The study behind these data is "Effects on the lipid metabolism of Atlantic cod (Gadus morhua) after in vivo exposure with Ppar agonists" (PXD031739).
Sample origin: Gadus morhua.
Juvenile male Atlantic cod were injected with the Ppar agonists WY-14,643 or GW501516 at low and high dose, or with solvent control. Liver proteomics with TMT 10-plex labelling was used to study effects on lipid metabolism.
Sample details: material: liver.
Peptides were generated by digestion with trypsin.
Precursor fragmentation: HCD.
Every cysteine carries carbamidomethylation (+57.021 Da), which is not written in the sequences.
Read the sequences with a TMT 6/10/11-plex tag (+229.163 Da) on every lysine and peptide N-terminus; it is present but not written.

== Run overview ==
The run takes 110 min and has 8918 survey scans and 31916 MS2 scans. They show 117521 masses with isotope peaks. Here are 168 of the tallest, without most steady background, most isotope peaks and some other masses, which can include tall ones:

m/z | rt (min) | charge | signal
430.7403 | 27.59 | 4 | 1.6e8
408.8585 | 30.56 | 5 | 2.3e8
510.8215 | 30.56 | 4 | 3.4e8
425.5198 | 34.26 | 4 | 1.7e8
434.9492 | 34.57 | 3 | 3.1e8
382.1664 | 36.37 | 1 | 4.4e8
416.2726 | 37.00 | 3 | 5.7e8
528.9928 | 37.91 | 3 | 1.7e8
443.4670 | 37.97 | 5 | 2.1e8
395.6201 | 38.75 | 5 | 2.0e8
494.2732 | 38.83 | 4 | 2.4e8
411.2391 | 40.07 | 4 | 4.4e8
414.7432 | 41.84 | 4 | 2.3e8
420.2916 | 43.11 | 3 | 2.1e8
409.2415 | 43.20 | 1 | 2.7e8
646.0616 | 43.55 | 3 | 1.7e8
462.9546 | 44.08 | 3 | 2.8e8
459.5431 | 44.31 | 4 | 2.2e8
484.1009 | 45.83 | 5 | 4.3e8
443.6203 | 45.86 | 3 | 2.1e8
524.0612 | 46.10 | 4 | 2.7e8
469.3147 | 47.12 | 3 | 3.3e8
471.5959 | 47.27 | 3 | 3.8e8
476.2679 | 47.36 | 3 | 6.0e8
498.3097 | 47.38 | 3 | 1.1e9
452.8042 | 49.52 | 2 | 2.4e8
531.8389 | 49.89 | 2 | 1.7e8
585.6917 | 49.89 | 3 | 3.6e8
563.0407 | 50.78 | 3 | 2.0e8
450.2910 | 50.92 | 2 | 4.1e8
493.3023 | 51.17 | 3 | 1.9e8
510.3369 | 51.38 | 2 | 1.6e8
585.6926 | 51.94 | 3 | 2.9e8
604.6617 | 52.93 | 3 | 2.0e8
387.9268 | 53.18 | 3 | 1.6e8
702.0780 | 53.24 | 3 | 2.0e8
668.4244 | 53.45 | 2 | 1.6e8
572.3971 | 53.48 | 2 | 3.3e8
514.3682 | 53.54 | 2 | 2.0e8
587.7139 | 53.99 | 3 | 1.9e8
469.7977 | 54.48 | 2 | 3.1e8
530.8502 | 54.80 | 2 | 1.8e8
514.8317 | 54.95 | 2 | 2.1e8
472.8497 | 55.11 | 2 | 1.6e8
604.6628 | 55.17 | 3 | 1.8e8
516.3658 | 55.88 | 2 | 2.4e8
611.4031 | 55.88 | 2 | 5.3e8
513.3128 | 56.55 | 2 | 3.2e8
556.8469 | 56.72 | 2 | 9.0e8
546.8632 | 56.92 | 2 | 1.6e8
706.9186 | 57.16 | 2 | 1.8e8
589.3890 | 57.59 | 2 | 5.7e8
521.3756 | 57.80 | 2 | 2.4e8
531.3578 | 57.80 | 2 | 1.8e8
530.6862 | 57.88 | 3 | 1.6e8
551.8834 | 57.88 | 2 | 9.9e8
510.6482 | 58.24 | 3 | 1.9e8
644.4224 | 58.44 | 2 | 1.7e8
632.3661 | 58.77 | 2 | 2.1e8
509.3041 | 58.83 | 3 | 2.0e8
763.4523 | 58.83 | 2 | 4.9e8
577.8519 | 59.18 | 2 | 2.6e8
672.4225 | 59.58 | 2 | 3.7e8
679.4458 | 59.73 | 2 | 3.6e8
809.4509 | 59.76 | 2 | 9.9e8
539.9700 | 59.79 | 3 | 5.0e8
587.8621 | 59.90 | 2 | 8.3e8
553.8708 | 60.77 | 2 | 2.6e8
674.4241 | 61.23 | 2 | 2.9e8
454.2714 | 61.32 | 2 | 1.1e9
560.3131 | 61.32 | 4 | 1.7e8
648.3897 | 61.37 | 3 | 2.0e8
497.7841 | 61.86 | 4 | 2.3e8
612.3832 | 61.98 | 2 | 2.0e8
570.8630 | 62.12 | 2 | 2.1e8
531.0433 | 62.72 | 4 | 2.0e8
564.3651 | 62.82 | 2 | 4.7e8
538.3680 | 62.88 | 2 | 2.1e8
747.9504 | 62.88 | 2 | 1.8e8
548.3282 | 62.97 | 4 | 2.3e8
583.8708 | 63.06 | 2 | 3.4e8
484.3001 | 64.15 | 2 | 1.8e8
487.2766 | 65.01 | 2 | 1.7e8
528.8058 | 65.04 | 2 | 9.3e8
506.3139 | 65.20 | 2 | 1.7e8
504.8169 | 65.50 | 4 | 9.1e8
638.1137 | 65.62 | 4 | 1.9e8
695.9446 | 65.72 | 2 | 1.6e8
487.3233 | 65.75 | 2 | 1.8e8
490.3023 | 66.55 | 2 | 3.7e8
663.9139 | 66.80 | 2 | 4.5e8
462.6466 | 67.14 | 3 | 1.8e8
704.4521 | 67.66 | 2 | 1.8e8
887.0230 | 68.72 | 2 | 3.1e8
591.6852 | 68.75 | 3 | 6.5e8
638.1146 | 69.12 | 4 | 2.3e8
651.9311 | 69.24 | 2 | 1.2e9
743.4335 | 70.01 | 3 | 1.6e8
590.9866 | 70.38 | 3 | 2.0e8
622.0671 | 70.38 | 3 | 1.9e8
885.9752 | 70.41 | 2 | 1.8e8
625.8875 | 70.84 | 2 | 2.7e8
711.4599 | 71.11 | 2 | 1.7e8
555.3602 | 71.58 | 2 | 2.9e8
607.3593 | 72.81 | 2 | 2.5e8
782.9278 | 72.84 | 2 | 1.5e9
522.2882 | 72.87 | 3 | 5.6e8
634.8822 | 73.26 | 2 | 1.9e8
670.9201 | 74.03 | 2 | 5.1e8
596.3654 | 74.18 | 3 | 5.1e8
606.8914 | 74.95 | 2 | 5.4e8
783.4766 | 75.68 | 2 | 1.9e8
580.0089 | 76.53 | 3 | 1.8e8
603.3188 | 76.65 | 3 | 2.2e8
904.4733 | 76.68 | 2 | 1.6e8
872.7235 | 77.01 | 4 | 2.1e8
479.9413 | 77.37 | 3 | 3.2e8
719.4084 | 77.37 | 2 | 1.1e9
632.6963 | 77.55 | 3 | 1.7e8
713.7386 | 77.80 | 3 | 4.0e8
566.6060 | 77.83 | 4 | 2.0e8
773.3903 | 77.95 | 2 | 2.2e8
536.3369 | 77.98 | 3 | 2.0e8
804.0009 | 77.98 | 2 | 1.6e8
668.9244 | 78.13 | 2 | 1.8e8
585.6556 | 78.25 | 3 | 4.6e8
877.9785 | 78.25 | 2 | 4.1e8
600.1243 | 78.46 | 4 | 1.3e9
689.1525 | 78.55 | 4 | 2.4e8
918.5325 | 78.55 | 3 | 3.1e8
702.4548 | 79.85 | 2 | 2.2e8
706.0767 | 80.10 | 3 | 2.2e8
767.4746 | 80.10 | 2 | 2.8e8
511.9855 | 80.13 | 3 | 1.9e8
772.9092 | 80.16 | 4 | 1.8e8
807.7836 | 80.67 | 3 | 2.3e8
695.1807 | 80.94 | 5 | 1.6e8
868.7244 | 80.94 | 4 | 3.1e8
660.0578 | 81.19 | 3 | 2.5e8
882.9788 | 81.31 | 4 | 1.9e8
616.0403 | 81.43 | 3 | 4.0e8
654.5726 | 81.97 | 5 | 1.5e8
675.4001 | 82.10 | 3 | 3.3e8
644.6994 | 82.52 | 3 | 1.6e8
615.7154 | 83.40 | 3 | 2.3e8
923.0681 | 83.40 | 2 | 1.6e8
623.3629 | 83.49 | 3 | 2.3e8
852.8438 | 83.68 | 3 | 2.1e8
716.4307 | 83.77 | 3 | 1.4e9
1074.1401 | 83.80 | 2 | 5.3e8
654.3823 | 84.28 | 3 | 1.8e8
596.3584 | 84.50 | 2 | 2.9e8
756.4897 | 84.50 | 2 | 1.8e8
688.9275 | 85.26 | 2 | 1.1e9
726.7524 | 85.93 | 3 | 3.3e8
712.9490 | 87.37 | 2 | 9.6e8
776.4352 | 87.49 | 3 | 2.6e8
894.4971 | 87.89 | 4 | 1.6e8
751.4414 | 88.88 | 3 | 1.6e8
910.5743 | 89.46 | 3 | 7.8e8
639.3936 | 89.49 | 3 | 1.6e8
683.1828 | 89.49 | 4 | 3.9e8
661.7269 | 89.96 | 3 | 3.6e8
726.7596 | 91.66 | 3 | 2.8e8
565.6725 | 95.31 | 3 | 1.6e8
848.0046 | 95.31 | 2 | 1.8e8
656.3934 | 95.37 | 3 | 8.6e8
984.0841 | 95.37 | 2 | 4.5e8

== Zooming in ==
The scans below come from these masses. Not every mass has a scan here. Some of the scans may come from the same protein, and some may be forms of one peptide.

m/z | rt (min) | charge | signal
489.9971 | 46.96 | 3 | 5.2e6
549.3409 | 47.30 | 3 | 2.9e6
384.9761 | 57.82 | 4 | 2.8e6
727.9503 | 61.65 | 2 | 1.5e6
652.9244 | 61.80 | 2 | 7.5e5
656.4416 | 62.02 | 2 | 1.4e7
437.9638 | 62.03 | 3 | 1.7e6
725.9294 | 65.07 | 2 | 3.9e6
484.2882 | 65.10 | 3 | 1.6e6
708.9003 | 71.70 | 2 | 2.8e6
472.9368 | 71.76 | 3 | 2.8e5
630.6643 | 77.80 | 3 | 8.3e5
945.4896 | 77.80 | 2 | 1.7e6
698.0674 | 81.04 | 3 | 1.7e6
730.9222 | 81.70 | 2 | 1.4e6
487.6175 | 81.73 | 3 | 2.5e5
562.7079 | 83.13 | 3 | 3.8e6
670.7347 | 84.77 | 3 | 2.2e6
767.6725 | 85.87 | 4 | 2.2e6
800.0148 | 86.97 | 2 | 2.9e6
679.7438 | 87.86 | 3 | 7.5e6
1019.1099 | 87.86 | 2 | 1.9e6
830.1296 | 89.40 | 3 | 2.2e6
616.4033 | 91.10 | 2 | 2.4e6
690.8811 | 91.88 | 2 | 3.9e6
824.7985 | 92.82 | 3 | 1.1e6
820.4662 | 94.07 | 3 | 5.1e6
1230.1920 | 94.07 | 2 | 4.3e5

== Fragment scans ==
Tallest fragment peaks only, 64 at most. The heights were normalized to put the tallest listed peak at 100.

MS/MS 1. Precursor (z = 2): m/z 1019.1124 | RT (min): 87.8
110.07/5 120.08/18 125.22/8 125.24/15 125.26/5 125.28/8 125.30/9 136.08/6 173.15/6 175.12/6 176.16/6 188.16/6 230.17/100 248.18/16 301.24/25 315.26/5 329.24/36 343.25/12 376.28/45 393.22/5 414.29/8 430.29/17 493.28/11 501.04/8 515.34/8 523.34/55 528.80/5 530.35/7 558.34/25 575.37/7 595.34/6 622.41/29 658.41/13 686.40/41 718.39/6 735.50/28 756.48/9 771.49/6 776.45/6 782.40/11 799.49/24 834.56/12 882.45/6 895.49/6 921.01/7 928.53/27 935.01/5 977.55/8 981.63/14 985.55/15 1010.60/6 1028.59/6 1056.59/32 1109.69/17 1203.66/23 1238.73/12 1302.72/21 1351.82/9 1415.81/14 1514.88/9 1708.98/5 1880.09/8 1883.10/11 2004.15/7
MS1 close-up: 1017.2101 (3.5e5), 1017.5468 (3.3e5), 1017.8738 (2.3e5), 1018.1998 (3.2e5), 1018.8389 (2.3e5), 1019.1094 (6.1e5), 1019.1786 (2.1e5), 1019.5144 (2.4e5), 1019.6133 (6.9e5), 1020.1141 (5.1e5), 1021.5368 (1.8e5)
Peak identities: 120.08 = imm. F, 230.17 = whole tag, 301.24 = a1, 329.24 = b1, 376.28 = y1, 430.29 = b2, 523.34 = y2, 530.35 = a3, 558.34 = b3, 622.41 = y3, 658.41 = a4, 686.40 = b4, 735.50 = y4, 771.49 = a5, 799.49 = b5, 834.56 = y5, 928.53 = b6, 981.63 = y6, 985.55 = b7, 1010.60 = parent-NH3²⁺, 1028.59 = a8, 1056.59 = b8, 1109.69 = y8, 1203.66 = b9, 1238.73 = y9, 1302.72 = b10, 1351.82 = y10, 1415.81 = b11, 1514.88 = b12, 1708.98 = y13
Top candidate: VTQQLEGAFVLVFK [0.99]

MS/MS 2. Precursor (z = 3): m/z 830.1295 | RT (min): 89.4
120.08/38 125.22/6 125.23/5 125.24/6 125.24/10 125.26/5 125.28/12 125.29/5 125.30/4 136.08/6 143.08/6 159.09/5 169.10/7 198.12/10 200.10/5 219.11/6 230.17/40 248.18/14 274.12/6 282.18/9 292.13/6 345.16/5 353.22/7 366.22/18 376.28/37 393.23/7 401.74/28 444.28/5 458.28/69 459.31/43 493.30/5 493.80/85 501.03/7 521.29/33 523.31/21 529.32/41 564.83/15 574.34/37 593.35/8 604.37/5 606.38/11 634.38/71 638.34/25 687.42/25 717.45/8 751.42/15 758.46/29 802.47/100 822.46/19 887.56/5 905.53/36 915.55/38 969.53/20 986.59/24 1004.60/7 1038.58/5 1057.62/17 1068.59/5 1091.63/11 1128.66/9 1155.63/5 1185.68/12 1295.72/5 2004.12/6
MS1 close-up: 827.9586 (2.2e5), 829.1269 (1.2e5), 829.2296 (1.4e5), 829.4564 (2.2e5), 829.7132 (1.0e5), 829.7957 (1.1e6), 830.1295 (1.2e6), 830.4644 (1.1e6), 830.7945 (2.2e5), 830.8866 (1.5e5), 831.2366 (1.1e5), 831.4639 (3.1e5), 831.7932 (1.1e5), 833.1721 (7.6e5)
Peak identities: 120.08 = imm. F, 136.08 = imm. Y, 143.08 = int(AA), 169.10 = int(PA), 200.10 = int(AAG), 219.11 = int(FA), 230.17 = whole tag, 274.12 = int(GFS-H2O), 282.18 = int(IPA), 292.13 = int(GFS), 353.22 = int(PALA), 376.28 = y1, 393.23 = b1, 459.31 = y2-CH4SO, 493.30 = a2, 521.29 = b2, 523.31 = y2, 574.34 = y3-CH4SO, 606.38 = a3, 634.38 = b3, 638.34 = y3, 687.42 = y4-CH4SO, 751.42 = y4, 758.46 = y5-CH4SO, 802.47 = b5, 822.46 = y5, 887.56 = a6, 905.53 = y6-CH4SO, 915.55 = b6, 969.53 = y6, 986.59 = b7, 1004.60 = y7-CH4SO, 1057.62 = b8, 1068.59 = y7, 1091.63 = y8-CH4SO, 1128.66 = b9, 1155.63 = y8, 1185.68 = b10, 1295.72 = y10-CH4SO
Top candidate: YQIPALAAAGFSVFALDM[Oxidation]K with an M+1 precursor [0.99]

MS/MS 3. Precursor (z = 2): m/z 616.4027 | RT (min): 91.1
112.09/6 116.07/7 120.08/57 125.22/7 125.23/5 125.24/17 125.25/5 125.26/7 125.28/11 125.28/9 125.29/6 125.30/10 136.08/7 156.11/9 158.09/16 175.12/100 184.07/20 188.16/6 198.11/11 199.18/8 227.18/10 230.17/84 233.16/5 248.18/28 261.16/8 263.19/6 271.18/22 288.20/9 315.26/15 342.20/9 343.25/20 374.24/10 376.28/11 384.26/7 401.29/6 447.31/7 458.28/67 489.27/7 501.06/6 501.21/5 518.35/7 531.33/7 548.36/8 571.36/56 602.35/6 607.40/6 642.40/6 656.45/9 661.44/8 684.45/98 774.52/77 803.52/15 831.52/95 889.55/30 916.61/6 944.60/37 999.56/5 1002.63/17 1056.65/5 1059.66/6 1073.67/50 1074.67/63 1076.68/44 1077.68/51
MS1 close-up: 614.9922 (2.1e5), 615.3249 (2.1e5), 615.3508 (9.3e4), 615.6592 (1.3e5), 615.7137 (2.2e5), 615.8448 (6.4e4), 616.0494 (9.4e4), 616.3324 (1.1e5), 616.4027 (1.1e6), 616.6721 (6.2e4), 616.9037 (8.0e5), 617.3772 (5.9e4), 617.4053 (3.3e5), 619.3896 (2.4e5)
Peak identities: 112.09 = imm. R-NH3, 120.08 = imm. F, 158.09 = y1-NH3, 175.12 = y1, 199.18 = int(LL-CO), 227.18 = int(LL), 230.17 = whole tag, 233.16 = int(LF-CO), 261.16 = int(LF), 271.18 = y2-NH3, 288.20 = y2, 315.26 = a1, 342.20 = int(DLL), 343.25 = b1, 374.24 = int(LLF), 384.26 = y3-NH3, 401.29 = y3, 458.28 = b2, 489.27 = int(DLLF), 531.33 = y4-NH3, 548.36 = y4, 571.36 = b3, 607.40 = parent-H2O²⁺, 656.45 = a4, 661.44 = y5, 684.45 = b4, 774.52 = y6, 803.52 = a5, 831.52 = b5, 889.55 = y7, 916.61 = a6, 944.60 = b6
Top candidate: LDLLFLLR [0.50]; else LDIIFIIR [0.50]
The I/L forms fit the peaks equally well.

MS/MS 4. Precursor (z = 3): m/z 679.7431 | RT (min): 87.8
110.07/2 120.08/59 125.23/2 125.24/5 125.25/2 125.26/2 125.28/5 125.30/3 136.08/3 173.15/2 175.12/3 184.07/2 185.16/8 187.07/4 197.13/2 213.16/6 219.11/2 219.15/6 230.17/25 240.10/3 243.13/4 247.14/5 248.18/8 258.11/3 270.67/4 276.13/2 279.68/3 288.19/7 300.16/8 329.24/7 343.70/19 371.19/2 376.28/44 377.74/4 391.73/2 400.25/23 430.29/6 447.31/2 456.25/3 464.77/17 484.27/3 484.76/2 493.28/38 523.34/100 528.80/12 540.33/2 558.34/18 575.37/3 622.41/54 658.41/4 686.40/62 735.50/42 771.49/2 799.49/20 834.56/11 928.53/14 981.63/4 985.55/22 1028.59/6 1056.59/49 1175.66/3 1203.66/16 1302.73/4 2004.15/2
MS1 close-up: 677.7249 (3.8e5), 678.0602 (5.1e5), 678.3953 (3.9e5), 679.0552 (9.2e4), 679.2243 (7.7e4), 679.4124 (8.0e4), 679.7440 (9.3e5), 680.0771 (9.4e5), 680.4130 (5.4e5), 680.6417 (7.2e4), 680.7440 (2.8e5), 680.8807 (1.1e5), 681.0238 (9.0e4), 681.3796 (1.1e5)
The same neutral mass as scan 1, at another charge and at about the same time. Shared peaks include that scan's b9, b10, y1, y2, y3, y4, y5 and y6.
Peak identities: 120.08 = imm. F, 185.16 = int(VL-CO), 187.07 = int(EG), 213.16 = int(VL), 219.11 = int(AF), 219.15 = int(FV-CO), 230.17 = whole tag, 240.10 = int(EGA-H2O), 243.13 = int(LE), 247.14 = int(FV), 258.11 = int(EGA), 276.13 = int(GAF), 300.16 = int(LEG), 329.24 = b1, 371.19 = int(QLE), 376.28 = y1, 430.29 = b2, 523.34 = y2, 540.33 = b3-H2O, 558.34 = b3, 622.41 = y3, 658.41 = a4, 686.40 = b4, 735.50 = y4, 771.49 = a5, 799.49 = b5, 834.56 = y5, 928.53 = b6, 981.63 = y6, 985.55 = b7, 1028.59 = a8, 1056.59 = b8, 1175.66 = a9, 1203.66 = b9, 1302.73 = b10
Top candidate: VTQQLEGAFVLVFK [0.99]

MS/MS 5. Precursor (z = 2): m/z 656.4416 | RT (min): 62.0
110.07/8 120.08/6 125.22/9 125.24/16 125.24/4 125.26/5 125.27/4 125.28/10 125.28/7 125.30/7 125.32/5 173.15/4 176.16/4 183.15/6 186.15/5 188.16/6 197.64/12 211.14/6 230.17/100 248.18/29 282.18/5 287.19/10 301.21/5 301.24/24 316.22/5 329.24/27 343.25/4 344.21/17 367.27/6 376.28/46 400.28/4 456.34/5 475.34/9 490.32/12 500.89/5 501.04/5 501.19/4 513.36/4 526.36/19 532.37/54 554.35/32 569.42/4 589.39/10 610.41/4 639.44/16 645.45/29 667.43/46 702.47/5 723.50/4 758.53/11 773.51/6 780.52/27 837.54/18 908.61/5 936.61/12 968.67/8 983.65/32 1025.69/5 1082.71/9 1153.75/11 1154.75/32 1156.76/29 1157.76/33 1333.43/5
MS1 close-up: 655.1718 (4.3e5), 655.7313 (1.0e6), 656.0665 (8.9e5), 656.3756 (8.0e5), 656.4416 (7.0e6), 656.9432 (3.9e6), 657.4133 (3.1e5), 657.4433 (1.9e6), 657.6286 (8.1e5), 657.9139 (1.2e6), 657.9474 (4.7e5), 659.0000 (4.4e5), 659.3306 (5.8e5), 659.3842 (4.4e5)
Peak identities: 230.17 = whole tag, 287.19 = b1, 316.22 = a2, 344.21 = b2, 376.28 = y1, 475.34 = y2, 526.36 = a4, 532.37 = y3, 554.35 = b4, 639.44 = a5, 645.45 = y4, 667.43 = b5, 758.53 = y5, 780.52 = b6, 837.54 = b7, 908.61 = a8, 936.61 = b8, 968.67 = y7, 1025.69 = y8
Top candidate: GGPLLIGVK [0.99]

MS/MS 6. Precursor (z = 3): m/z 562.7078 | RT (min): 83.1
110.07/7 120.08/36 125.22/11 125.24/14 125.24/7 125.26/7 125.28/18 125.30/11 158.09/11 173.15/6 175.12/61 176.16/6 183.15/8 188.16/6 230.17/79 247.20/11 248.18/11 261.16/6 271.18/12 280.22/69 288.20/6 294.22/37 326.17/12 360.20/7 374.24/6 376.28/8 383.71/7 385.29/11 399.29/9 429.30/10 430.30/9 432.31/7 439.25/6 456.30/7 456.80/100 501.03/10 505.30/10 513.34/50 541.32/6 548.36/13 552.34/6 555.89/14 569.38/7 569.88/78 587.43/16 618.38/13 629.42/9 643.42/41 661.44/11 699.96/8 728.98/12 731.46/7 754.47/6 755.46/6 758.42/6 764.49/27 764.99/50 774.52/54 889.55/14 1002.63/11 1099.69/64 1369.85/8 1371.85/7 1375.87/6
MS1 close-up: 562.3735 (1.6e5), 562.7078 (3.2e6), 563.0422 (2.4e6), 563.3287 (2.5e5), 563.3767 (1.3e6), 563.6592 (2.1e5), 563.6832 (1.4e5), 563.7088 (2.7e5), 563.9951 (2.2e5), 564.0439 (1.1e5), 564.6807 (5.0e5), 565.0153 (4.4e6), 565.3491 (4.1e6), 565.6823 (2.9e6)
Peak identities: 120.08 = imm. F, 158.09 = y1-NH3, 175.12 = y1, 230.17 = whole tag, 261.16 = int(LF), 271.18 = y2-NH3, 288.20 = y2, 294.22 = b1²⁺, 326.17 = int(PLD), 374.24 = int(LLF), 399.29 = b3²⁺, 439.25 = int(PLDL), 456.80 = b4²⁺, 513.34 = b5²⁺, 548.36 = y4, 552.34 = int(PLDLL), 569.88 = b6²⁺, 587.43 = b1, 643.42 = b7²⁺, 661.44 = y5, 699.96 = b8²⁺, 774.52 = y6, 889.55 = y7, 1002.63 = y8, 1099.69 = y9
Top candidate: KPLDLLFLLR [0.99]

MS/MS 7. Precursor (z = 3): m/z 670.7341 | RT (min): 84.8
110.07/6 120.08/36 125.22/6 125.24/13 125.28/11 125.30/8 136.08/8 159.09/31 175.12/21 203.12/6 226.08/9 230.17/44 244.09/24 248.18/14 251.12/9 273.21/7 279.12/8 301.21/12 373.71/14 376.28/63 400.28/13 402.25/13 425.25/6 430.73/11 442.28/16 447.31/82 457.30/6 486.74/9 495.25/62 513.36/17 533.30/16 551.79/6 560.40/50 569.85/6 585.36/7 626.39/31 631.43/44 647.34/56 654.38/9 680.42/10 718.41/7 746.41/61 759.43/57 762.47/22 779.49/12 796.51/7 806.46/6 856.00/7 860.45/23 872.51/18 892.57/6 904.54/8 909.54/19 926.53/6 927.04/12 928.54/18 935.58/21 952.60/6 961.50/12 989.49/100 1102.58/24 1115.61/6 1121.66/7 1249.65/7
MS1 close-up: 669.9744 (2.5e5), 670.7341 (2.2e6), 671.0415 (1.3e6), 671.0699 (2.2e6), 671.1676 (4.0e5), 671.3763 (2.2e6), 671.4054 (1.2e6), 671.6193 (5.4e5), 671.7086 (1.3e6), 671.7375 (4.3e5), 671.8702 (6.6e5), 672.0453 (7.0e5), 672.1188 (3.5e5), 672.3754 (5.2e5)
Peak identities: 159.09 = imm. W, 175.12 = y1, 230.17 = whole tag, 273.21 = a1, 301.21 = b1, 400.28 = b2, 425.25 = y4-NH3, 442.28 = y4, 513.36 = b3, 569.85 = y10²⁺, 626.39 = y11²⁺, 680.42 = y6-NH3, 759.43 = b5, 779.49 = y7-NH3, 796.51 = y7, 872.51 = b6, 909.54 = b15-H2O²⁺, 935.58 = y9-NH3, 952.60 = y9, 1115.61 = b8, 1121.66 = y10-NH3
Top candidate: AVLMDLWGVVVRPGLR [0.99]
Probably mixed in: TAMNVNEIFMAIAK (3+), giving 376.28 = y1, 402.25 = b2, 447.31 = y2, 533.30 = b3, 560.40 = y3, 631.43 = y4, 647.34 = b4, 746.41 = b5, 762.47 = y5, 860.45 = b6, 989.49 = b7, 1102.58 = b8, 1249.65 = b9

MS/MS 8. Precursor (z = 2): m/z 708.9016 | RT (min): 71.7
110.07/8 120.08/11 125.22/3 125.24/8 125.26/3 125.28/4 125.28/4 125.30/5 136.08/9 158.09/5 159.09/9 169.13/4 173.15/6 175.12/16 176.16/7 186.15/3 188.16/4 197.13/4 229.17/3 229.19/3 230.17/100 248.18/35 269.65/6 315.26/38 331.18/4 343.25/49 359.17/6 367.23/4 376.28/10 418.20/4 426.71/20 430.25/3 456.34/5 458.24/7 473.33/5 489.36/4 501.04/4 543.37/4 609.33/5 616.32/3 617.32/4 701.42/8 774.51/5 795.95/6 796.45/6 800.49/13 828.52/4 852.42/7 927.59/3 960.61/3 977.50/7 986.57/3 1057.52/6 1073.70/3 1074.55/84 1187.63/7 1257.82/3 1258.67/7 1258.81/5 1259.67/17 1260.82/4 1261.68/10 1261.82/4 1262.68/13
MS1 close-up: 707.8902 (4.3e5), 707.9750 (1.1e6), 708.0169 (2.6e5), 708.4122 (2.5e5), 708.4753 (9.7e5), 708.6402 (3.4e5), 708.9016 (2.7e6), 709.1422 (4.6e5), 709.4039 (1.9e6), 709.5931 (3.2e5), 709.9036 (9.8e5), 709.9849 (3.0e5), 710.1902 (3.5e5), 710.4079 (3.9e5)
Peak identities: 120.08 = imm. F, 158.09 = y1-NH3, 159.09 = imm. W, 175.12 = y1, 230.17 = whole tag, 315.26 = a1, 343.25 = b1, 359.17 = int(PGGF), 458.24 = int(PGGFV), 617.32 = y5, 701.42 = b5, 800.49 = b6, 977.50 = y9, 986.57 = b7, 1057.52 = y10-NH3, 1074.55 = y10
Top candidate: LPGGFVWNAAR [0.99]

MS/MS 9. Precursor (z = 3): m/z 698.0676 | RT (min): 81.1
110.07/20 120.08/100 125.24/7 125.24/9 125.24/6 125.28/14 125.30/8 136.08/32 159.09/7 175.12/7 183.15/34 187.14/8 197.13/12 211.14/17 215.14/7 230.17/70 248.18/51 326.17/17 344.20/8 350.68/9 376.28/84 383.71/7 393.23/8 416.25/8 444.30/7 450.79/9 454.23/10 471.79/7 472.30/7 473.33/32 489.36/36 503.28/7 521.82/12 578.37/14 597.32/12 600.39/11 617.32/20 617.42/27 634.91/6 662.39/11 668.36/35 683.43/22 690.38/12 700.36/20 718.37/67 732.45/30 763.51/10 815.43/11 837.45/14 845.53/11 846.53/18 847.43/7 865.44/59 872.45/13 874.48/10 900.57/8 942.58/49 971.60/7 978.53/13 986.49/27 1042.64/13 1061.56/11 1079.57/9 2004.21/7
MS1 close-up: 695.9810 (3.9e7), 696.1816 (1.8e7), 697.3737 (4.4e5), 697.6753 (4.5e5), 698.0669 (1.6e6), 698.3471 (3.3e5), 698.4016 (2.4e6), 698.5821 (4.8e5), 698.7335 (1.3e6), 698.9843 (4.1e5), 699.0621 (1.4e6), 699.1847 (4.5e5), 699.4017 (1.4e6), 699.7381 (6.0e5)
Peak identities: 120.08 = imm. F, 159.09 = imm. W, 183.15 = int(PL-CO), 187.14 = int(IT-CO), 197.13 = int(IT-H2O), 211.14 = int(PL), 215.14 = int(IT), 230.17 = whole tag, 326.17 = int(PLD), 376.28 = y1, 416.25 = b1, 454.23 = int(PLDQ), 471.79 = y6²⁺, 472.30 = y6²⁺ iso1, 489.36 = y2, 503.28 = b2, 600.39 = y3-NH3, 617.32 = b3, 617.42 = y3, 690.38 = a4, 700.36 = b4-H2O, 718.37 = b4, 732.45 = y4, 837.45 = a5, 845.53 = y5, 847.43 = b5-H2O, 865.44 = b5, 942.58 = y6, 978.53 = b6, 1061.56 = b7-H2O, 1079.57 = b7
Top candidate: WSNTFITAPLDQIK [0.99]

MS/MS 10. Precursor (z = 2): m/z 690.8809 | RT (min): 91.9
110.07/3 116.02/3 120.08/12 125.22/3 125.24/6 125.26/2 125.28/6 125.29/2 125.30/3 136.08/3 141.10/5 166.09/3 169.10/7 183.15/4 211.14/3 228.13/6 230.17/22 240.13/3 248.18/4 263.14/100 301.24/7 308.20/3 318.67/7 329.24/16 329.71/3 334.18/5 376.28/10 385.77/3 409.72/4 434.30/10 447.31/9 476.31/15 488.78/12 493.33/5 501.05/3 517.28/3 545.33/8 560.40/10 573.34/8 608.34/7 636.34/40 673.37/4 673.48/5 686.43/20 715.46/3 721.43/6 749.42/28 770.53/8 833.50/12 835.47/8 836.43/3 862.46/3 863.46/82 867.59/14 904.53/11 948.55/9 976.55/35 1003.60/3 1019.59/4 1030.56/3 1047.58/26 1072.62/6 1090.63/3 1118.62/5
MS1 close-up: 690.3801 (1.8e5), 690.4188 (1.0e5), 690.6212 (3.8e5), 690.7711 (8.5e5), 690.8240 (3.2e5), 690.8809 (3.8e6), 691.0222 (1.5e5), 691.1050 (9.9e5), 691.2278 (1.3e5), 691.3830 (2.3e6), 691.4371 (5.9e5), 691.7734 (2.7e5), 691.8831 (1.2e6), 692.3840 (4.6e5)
Peak identities: none
Top candidate: unidentified

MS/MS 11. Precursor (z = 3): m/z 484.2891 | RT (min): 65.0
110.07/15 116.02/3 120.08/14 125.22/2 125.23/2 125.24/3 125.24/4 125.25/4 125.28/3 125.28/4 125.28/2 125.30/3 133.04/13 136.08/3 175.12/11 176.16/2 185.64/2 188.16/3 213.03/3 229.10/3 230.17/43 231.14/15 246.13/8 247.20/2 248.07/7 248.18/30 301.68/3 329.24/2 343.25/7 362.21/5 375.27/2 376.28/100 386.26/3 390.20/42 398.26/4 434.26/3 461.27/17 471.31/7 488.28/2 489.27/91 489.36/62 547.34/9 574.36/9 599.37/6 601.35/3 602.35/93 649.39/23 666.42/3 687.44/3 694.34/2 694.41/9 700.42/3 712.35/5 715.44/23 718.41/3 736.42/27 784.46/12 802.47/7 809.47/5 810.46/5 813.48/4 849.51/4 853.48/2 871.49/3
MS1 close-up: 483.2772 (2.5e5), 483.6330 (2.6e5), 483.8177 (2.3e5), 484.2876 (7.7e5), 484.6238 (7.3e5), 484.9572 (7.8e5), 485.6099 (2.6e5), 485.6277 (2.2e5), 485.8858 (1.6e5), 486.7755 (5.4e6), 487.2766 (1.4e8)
Peak identities: 133.04 = imm. C(cam), 230.17 = whole tag, 248.07 = int(SC), 362.21 = a1, 376.28 = y1, 390.20 = b1, 461.27 = a2, 489.27 = b2, 489.36 = y2, 574.36 = a3, 602.35 = b3, 649.39 = y3, 687.44 = a4, 715.44 = b4, 718.41 = y4-H2O, 736.42 = y4, 784.46 = b5-H2O, 802.47 = b5, 849.51 = y5
Top candidate: CVLLSCLK [0.99]

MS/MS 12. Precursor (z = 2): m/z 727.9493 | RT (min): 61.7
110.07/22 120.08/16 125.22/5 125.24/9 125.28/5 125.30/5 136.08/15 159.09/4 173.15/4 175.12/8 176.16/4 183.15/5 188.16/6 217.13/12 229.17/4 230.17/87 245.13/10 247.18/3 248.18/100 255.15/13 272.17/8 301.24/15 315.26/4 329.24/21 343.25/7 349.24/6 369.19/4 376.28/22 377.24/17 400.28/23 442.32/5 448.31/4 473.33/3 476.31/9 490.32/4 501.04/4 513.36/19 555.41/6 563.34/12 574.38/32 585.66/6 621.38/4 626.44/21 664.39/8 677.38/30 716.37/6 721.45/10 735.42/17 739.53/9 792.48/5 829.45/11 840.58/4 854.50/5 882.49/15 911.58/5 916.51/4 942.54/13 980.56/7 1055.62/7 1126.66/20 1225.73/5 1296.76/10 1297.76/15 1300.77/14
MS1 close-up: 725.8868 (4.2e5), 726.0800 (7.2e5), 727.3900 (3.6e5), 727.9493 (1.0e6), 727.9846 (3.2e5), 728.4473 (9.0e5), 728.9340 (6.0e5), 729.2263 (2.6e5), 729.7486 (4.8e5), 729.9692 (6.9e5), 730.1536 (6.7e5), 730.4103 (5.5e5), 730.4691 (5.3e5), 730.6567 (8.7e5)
Peak identities: 175.12 = y1, 230.17 = whole tag, 255.15 = y2-NH3, 272.17 = y2, 301.24 = a1, 329.24 = b1, 369.19 = y3-NH3, 400.28 = b2, 513.36 = b3, 626.44 = b4, 716.37 = y7, 739.53 = b5, 829.45 = y8, 840.58 = b6, 942.54 = y9, 1055.62 = y10, 1126.66 = y11
Top candidate: VAIILTASANPR [0.99]
Probably mixed in: FVSTAFPTK (2+), giving 376.28 = y1, 476.31 = b2, 563.34 = b3, 574.38 = y3, 664.39 = b4, 721.45 = y4, 735.42 = b5, 792.48 = y5, 882.49 = b6, 980.56 = y7

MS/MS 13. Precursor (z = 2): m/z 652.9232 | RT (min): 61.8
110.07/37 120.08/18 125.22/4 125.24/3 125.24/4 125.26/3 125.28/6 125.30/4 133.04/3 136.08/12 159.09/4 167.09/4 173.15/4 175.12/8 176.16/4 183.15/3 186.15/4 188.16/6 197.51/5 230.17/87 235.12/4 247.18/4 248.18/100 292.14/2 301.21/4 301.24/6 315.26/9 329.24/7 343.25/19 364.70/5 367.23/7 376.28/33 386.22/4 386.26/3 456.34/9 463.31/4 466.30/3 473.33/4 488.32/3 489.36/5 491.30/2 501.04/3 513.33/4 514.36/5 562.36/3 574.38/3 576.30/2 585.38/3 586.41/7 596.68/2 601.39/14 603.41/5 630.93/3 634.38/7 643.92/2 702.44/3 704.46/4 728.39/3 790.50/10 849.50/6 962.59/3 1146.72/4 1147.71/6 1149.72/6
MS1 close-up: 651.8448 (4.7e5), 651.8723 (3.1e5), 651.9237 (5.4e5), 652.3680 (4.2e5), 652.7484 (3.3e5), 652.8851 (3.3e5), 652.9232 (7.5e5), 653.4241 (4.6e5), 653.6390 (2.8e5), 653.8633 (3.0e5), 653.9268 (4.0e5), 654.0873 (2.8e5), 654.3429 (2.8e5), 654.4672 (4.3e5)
Peak identities: 120.08 = imm. F, 230.17 = whole tag, 315.26 = a1, 343.25 = b1, 376.28 = y1, 456.34 = b2, 601.39 = y3, 603.41 = b3, 643.92 = parent-H2O²⁺, 702.44 = y4, 704.46 = b4, 849.50 = y5, 962.59 = y6
Top candidate: LLFTPQK [0.95]

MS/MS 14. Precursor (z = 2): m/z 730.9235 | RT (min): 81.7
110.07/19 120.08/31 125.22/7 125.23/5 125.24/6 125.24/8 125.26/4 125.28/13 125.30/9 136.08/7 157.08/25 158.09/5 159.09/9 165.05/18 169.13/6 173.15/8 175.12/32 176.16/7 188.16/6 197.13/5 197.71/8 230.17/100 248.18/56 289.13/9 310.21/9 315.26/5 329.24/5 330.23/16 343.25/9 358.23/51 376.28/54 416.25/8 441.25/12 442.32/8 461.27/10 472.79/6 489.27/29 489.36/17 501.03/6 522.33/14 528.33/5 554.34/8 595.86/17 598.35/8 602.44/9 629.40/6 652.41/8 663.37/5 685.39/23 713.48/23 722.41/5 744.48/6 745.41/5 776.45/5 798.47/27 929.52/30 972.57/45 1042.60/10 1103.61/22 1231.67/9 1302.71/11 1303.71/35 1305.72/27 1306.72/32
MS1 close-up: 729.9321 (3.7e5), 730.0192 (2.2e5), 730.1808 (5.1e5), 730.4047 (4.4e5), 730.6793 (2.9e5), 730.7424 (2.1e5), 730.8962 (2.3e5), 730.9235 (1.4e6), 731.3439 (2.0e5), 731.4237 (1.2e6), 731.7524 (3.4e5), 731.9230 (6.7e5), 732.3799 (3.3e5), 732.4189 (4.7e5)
Peak identities: 158.09 = y1-NH3, 175.12 = y1, 230.17 = whole tag, 289.13 = y2-NH3, 310.21 = int(PVI), 330.23 = a1, 358.23 = b1, 441.25 = int(MPVI), 461.27 = a2, 489.27 = b2, 554.34 = int(PVIMI), 663.37 = y5, 685.39 = b4, 722.41 = parent-NH3²⁺, 776.45 = y6, 798.47 = b5, 929.52 = b6, 972.57 = y8, 1042.60 = b7, 1103.61 = y9
Top candidate: QMPVIMIIMR [0.99]

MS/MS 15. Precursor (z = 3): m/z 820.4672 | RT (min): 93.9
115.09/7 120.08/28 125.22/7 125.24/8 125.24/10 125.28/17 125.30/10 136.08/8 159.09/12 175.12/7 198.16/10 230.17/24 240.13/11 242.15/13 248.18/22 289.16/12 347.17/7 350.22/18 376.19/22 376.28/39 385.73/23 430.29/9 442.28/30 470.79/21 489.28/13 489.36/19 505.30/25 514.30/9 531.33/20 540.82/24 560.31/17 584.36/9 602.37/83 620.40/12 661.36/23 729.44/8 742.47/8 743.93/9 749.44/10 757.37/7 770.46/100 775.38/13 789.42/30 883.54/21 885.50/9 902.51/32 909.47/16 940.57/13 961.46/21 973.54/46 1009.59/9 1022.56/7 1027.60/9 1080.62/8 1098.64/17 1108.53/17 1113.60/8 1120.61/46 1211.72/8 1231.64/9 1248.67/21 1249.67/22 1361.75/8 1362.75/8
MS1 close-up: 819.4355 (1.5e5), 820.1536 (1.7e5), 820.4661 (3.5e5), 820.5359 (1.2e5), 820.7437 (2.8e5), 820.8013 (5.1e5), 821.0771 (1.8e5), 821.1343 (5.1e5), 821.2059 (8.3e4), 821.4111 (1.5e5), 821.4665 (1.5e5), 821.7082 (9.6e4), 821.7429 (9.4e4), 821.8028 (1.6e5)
Peak identities: 120.08 = imm. F, 175.12 = y1, 230.17 = whole tag, 240.13 = int(APA), 242.15 = int(LQ), 289.16 = y3, 347.17 = int(QFA), 376.19 = y4, 430.29 = b2, 489.28 = y5, 531.33 = b3, 560.31 = y6, 584.36 = b4-H2O, 602.37 = b4, 661.36 = y7, 742.47 = a6, 770.46 = b6, 789.42 = y8, 883.54 = b7, 902.51 = y9, 940.57 = b8, 973.54 = y10, 1009.59 = b9-H2O, 1027.60 = b9, 1080.62 = b10-H2O, 1098.64 = b10, 1120.61 = y11, 1211.72 = b11, 1231.64 = y12-NH3, 1248.67 = y12, 1249.67 = y12 iso1, 1361.75 = y13, 1362.75 = y13 iso1
Top candidate: TVTAPALGSALQFAIQTALSGGR [0.99]

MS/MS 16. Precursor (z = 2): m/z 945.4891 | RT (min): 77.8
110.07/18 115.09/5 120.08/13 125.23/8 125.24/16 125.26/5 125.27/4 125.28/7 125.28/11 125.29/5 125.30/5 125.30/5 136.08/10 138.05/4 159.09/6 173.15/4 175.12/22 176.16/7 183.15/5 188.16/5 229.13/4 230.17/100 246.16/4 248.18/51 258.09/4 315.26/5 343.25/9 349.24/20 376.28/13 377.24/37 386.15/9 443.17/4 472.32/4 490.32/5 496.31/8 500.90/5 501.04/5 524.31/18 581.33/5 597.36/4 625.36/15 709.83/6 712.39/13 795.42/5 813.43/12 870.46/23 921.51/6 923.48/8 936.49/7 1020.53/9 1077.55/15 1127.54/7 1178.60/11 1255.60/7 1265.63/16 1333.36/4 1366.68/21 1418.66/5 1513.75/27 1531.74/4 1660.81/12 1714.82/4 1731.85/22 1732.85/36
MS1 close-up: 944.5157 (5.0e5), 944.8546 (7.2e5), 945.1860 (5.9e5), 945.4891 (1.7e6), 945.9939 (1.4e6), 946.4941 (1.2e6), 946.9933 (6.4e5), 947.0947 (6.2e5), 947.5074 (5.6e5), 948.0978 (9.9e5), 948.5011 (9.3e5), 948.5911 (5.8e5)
Peak identities: 120.08 = imm. F, 136.08 = imm. Y, 175.12 = y1, 229.13 = y2-NH3, 230.17 = whole tag, 246.16 = y2, 258.09 = int(PC), 349.24 = a1, 377.24 = b1, 386.15 = int(PCQ), 443.17 = int(GPCQ), 472.32 = y4, 496.31 = a2, 524.31 = b2, 597.36 = a3, 625.36 = b3, 712.39 = b4, 795.42 = b5-H2O, 813.43 = b5, 870.46 = b6, 923.48 = y7, 936.49 = parent-H2O²⁺, 1020.53 = y8, 1077.55 = y9, 1127.54 = b8, 1178.60 = y10, 1255.60 = b9, 1265.63 = y11, 1366.68 = y12, 1418.66 = b10, 1513.75 = y13, 1531.74 = b11
Top candidate: FFTSTGPCQYLLAR [0.99]

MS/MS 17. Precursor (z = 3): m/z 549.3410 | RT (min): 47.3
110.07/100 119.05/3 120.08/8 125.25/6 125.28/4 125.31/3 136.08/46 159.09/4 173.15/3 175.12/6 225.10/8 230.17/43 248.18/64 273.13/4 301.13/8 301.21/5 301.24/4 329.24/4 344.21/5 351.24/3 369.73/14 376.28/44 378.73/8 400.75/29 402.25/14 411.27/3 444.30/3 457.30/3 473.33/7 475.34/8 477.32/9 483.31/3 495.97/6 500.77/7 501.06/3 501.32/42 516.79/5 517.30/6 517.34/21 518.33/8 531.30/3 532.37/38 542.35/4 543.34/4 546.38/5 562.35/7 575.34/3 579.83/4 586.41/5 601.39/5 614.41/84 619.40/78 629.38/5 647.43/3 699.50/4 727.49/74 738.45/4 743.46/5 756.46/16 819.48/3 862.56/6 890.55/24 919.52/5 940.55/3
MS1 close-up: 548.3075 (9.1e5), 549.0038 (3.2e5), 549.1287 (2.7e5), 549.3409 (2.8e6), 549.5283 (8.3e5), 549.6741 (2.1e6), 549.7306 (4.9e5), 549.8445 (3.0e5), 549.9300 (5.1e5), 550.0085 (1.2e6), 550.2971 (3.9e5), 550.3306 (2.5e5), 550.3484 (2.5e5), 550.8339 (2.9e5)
Peak identities: 110.07 = imm. H, 136.08 = imm. Y, 225.10 = int(HS), 230.17 = whole tag, 273.13 = int(YH-CO), 301.13 = int(YH), 301.21 = b1, 369.73 = y5-H2O²⁺, 376.28 = y1, 378.73 = y5²⁺, 402.25 = b2, 473.33 = a3, 475.34 = y2, 483.31 = b3-H2O, 501.32 = b3, 532.37 = y3, 543.34 = parent-H2O³⁺, 586.41 = a4, 601.39 = y4-H2O, 614.41 = b4, 619.40 = y4, 699.50 = a5, 727.49 = b5, 738.45 = y5-H2O, 756.46 = y5, 862.56 = a6, 890.55 = b6, 919.52 = y6
Top candidate: ATVLLYHSGVK [0.99]

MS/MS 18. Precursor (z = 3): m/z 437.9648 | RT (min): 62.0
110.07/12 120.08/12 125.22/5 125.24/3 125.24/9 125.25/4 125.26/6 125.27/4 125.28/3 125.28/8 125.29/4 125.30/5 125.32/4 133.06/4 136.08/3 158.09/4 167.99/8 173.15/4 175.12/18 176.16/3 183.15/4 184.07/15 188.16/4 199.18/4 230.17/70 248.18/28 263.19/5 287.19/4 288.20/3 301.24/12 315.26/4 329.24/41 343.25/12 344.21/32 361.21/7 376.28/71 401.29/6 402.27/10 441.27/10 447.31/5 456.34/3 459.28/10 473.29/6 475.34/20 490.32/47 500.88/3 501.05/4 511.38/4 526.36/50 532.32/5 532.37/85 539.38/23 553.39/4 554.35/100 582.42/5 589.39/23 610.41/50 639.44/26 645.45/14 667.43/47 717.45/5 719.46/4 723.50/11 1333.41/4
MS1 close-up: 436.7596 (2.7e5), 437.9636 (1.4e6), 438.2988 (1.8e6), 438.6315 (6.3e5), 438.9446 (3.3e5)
The same neutral mass as scan 5, in a different charge state and at about the same time. Recurring here: that scan's b1, b2, b4, b5, y1, y2, y3 and y4.
Peak identities: 230.17 = whole tag, 287.19 = b1, 344.21 = b2, 376.28 = y1, 441.27 = b3, 475.34 = y2, 526.36 = a4, 532.37 = y3, 554.35 = b4, 639.44 = a5, 645.45 = y4, 667.43 = b5
Top candidate: GGPLLIGVK [0.99]

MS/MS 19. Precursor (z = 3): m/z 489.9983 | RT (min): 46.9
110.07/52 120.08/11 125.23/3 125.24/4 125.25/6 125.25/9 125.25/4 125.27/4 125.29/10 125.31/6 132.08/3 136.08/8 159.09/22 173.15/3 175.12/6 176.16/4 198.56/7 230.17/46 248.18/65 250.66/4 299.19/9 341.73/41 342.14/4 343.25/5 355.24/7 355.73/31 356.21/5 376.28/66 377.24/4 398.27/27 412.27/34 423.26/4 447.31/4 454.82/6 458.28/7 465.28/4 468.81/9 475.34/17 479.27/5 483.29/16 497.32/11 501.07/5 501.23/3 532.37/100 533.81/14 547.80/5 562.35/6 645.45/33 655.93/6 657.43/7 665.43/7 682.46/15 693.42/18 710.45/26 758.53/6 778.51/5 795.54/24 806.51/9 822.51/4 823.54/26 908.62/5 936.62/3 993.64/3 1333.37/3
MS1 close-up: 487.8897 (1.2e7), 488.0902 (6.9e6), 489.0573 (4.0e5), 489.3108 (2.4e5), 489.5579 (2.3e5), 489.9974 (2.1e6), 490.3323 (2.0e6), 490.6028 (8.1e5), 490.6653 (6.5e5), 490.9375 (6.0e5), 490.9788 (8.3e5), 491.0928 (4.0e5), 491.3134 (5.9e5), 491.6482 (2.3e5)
Relative to scan 18, the neutral mass is about 156.10 Da heavier. Shared peaks include that scan's y1, y2, y3 and y4. Moved by the same mass: scan 18's b4 to 710.45 (b5 here), b5 to 823.54 (b6 here).
Peak identities: 230.17 = whole tag, 250.66 = b3²⁺, 299.19 = b4²⁺, 355.73 = b5²⁺, 376.28 = y1, 412.27 = b6²⁺, 468.81 = b7²⁺, 475.34 = y2, 483.29 = b3-NH3, 497.32 = b8²⁺, 532.37 = y3, 645.45 = y4, 682.46 = a5, 693.42 = b5-NH3, 710.45 = b5, 758.53 = y5, 795.54 = a6, 806.51 = b6-NH3, 823.54 = b6, 908.62 = a7, 936.62 = b7, 993.64 = b8
Top candidate: RGGPLLIGVK [0.99]

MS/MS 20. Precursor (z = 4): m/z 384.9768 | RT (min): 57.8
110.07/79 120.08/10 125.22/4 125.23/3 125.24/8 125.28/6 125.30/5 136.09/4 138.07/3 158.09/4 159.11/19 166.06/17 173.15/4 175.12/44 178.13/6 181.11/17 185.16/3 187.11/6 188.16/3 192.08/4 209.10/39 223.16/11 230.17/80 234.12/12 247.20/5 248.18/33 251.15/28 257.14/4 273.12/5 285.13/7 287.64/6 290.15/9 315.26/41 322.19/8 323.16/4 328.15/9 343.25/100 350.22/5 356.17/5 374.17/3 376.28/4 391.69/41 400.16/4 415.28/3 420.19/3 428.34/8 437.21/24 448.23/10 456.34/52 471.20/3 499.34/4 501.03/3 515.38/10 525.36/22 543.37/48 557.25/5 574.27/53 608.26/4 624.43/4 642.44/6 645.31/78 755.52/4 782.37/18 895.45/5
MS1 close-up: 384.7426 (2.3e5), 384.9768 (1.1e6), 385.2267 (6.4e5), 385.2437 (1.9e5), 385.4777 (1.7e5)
Peak identities: 110.07 = imm. H, 120.08 = imm. F, 158.09 = y1-NH3, 159.11 = int(SV-CO), 175.12 = y1, 181.11 = int(HA-CO), 187.11 = int(SV), 209.10 = int(HA), 223.16 = int(LH-CO), 230.17 = whole tag, 251.15 = int(LH), 257.14 = int(HF-CO), 273.12 = y2-NH3, 285.13 = int(HF), 287.64 = y4²⁺, 290.15 = y2, 315.26 = a1, 322.19 = int(LHA), 323.16 = y5²⁺, 343.25 = b1, 350.22 = int(VLH), 356.17 = int(AHF), 391.69 = y6²⁺, 400.16 = int(HFD), 420.19 = y3-NH3, 428.34 = a2, 437.21 = y3, 448.23 = y7²⁺, 456.34 = b2, 471.20 = int(AHFD), 515.38 = a3, 525.36 = b3-H2O, 543.37 = b3, 557.25 = y4-NH3, 574.27 = y4, 624.43 = b4-H2O, 642.44 = b4, 645.31 = y5, 755.52 = b5, 782.37 = y6, 895.45 = y7
Top candidate: LLSVLHAHFDR [0.99]

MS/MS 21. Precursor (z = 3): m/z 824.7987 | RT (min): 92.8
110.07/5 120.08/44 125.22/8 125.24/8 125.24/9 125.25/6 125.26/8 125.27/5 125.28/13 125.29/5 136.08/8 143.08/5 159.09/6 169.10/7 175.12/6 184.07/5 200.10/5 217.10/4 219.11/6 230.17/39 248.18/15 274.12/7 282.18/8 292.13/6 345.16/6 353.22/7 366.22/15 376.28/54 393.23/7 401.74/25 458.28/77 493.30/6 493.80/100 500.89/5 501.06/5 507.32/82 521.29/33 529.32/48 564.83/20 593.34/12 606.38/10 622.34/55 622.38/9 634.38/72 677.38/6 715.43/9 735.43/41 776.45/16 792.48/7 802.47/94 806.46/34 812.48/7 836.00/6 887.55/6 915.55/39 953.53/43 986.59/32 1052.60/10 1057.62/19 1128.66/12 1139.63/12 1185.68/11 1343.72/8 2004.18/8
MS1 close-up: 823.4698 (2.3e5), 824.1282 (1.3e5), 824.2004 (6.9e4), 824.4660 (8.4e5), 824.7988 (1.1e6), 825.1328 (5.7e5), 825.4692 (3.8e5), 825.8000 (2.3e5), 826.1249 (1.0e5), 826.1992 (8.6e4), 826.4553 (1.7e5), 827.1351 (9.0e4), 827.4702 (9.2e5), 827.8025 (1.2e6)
Peak identities: 120.08 = imm. F, 136.08 = imm. Y, 143.08 = int(AA), 169.10 = int(PA), 200.10 = int(AAG), 219.11 = int(FA), 230.17 = whole tag, 274.12 = int(GFS-H2O), 282.18 = int(IPA), 292.13 = int(GFS), 353.22 = int(PALA), 376.28 = y1, 393.23 = b1, 493.30 = a2, 507.32 = y2, 521.29 = b2, 606.38 = a3, 622.34 = y3, 634.38 = b3, 735.43 = y4, 802.47 = b5, 806.46 = y5, 887.55 = a6, 915.55 = b6, 953.53 = y6, 986.59 = b7, 1052.60 = y7, 1057.62 = b8, 1128.66 = b9, 1139.63 = y8, 1185.68 = b10, 1343.72 = y10
Top candidate: YQIPALAAAGFSVFALDMK with an M+1 precursor [0.99]

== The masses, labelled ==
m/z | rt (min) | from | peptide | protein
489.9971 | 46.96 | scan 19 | RGGPLLIGVK | gfpt1
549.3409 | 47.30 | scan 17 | ATVLLYHSGVK | vwf
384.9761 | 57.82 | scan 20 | LLSVLHAHFDR | Epoxide hydrolase 2, cytoplasmic (A0A8C5C592)
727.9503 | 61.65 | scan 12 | VAIILTASANPR | vwf
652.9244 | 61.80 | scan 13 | LLFTPQK | vwf
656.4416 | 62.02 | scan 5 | GGPLLIGVK | gfpt1
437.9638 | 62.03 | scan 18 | GGPLLIGVK | gfpt1
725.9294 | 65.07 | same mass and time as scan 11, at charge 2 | CVLLSCLK | vwf
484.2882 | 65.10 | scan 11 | CVLLSCLK | vwf
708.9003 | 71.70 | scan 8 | LPGGFVWNAAR | Epoxide hydrolase 2, cytoplasmic (A0A8C5C592)
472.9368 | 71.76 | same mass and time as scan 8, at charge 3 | LPGGFVWNAAR | Epoxide hydrolase 2, cytoplasmic (A0A8C5C592)
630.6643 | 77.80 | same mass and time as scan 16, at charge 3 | FFTSTGPCQYLLAR | vwf
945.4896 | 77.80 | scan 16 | FFTSTGPCQYLLAR | vwf
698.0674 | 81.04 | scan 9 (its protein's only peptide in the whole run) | WSNTFITAPLDQIK | Ribonuclease A-domain domain-containing protein (A0A8C4YVX7) (rests on one peptide)
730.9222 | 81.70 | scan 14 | QMPVIMIIMR | gfpt1
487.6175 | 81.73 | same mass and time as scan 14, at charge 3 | QMPVIMIIMR | gfpt1
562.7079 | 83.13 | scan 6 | KPLDLLFLLR | vwf
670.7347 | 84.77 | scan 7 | AVLMDLWGVVVRPGLR | Epoxide hydrolase 2, cytoplasmic (A0A8C5C592)
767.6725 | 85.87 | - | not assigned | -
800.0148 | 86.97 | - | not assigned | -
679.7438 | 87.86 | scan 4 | VTQQLEGAFVLVFK | gfpt1
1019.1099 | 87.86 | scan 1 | VTQQLEGAFVLVFK | gfpt1
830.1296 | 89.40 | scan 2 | YQIPALAAAGFSVFALDM[Oxidation]K with an M+1 precursor | Epoxide hydrolase 2, cytoplasmic (A0A8C5C592)
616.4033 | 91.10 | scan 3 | LDLLFLLR (I or L uncertain) | vwf
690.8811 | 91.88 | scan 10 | not assigned | -
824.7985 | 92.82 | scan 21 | YQIPALAAAGFSVFALDMK with an M+1 precursor | Epoxide hydrolase 2, cytoplasmic (A0A8C5C592)
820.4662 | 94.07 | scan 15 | TVTAPALGSALQFAIQTALSGGR | vwf
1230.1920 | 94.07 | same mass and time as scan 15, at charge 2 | TVTAPALGSALQFAIQTALSGGR | vwf

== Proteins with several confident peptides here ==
- Scans 1, 4, 5, 14, 18 and 19: 4 peptides of glutamine--fructose-6-phosphate transaminase (isomerizing) (gfpt1, A0A8C5F5D8). These scans cover residues 179-192, 205-214 and 589-598 of its 726 residues.
- Scans 2, 7, 8, 20 and 21: 4 peptides of Epoxide hydrolase 2, cytoplasmic (A0A8C5C592). These scans cover residues 6-21, 33-43, 137-147 and 273-291 of its 524 residues.
- Scans 3, 6, 11, 12, 13, 15, 16 and 17: 8 peptides of von Willebrand factor (vwf, A0A8C5A0F0). These scans cover residues 417-430, 1321-1331, 1382-1393, 1709-1718, 1783-1805, 2083-2089 and 2569-2576 of its 2853 residues.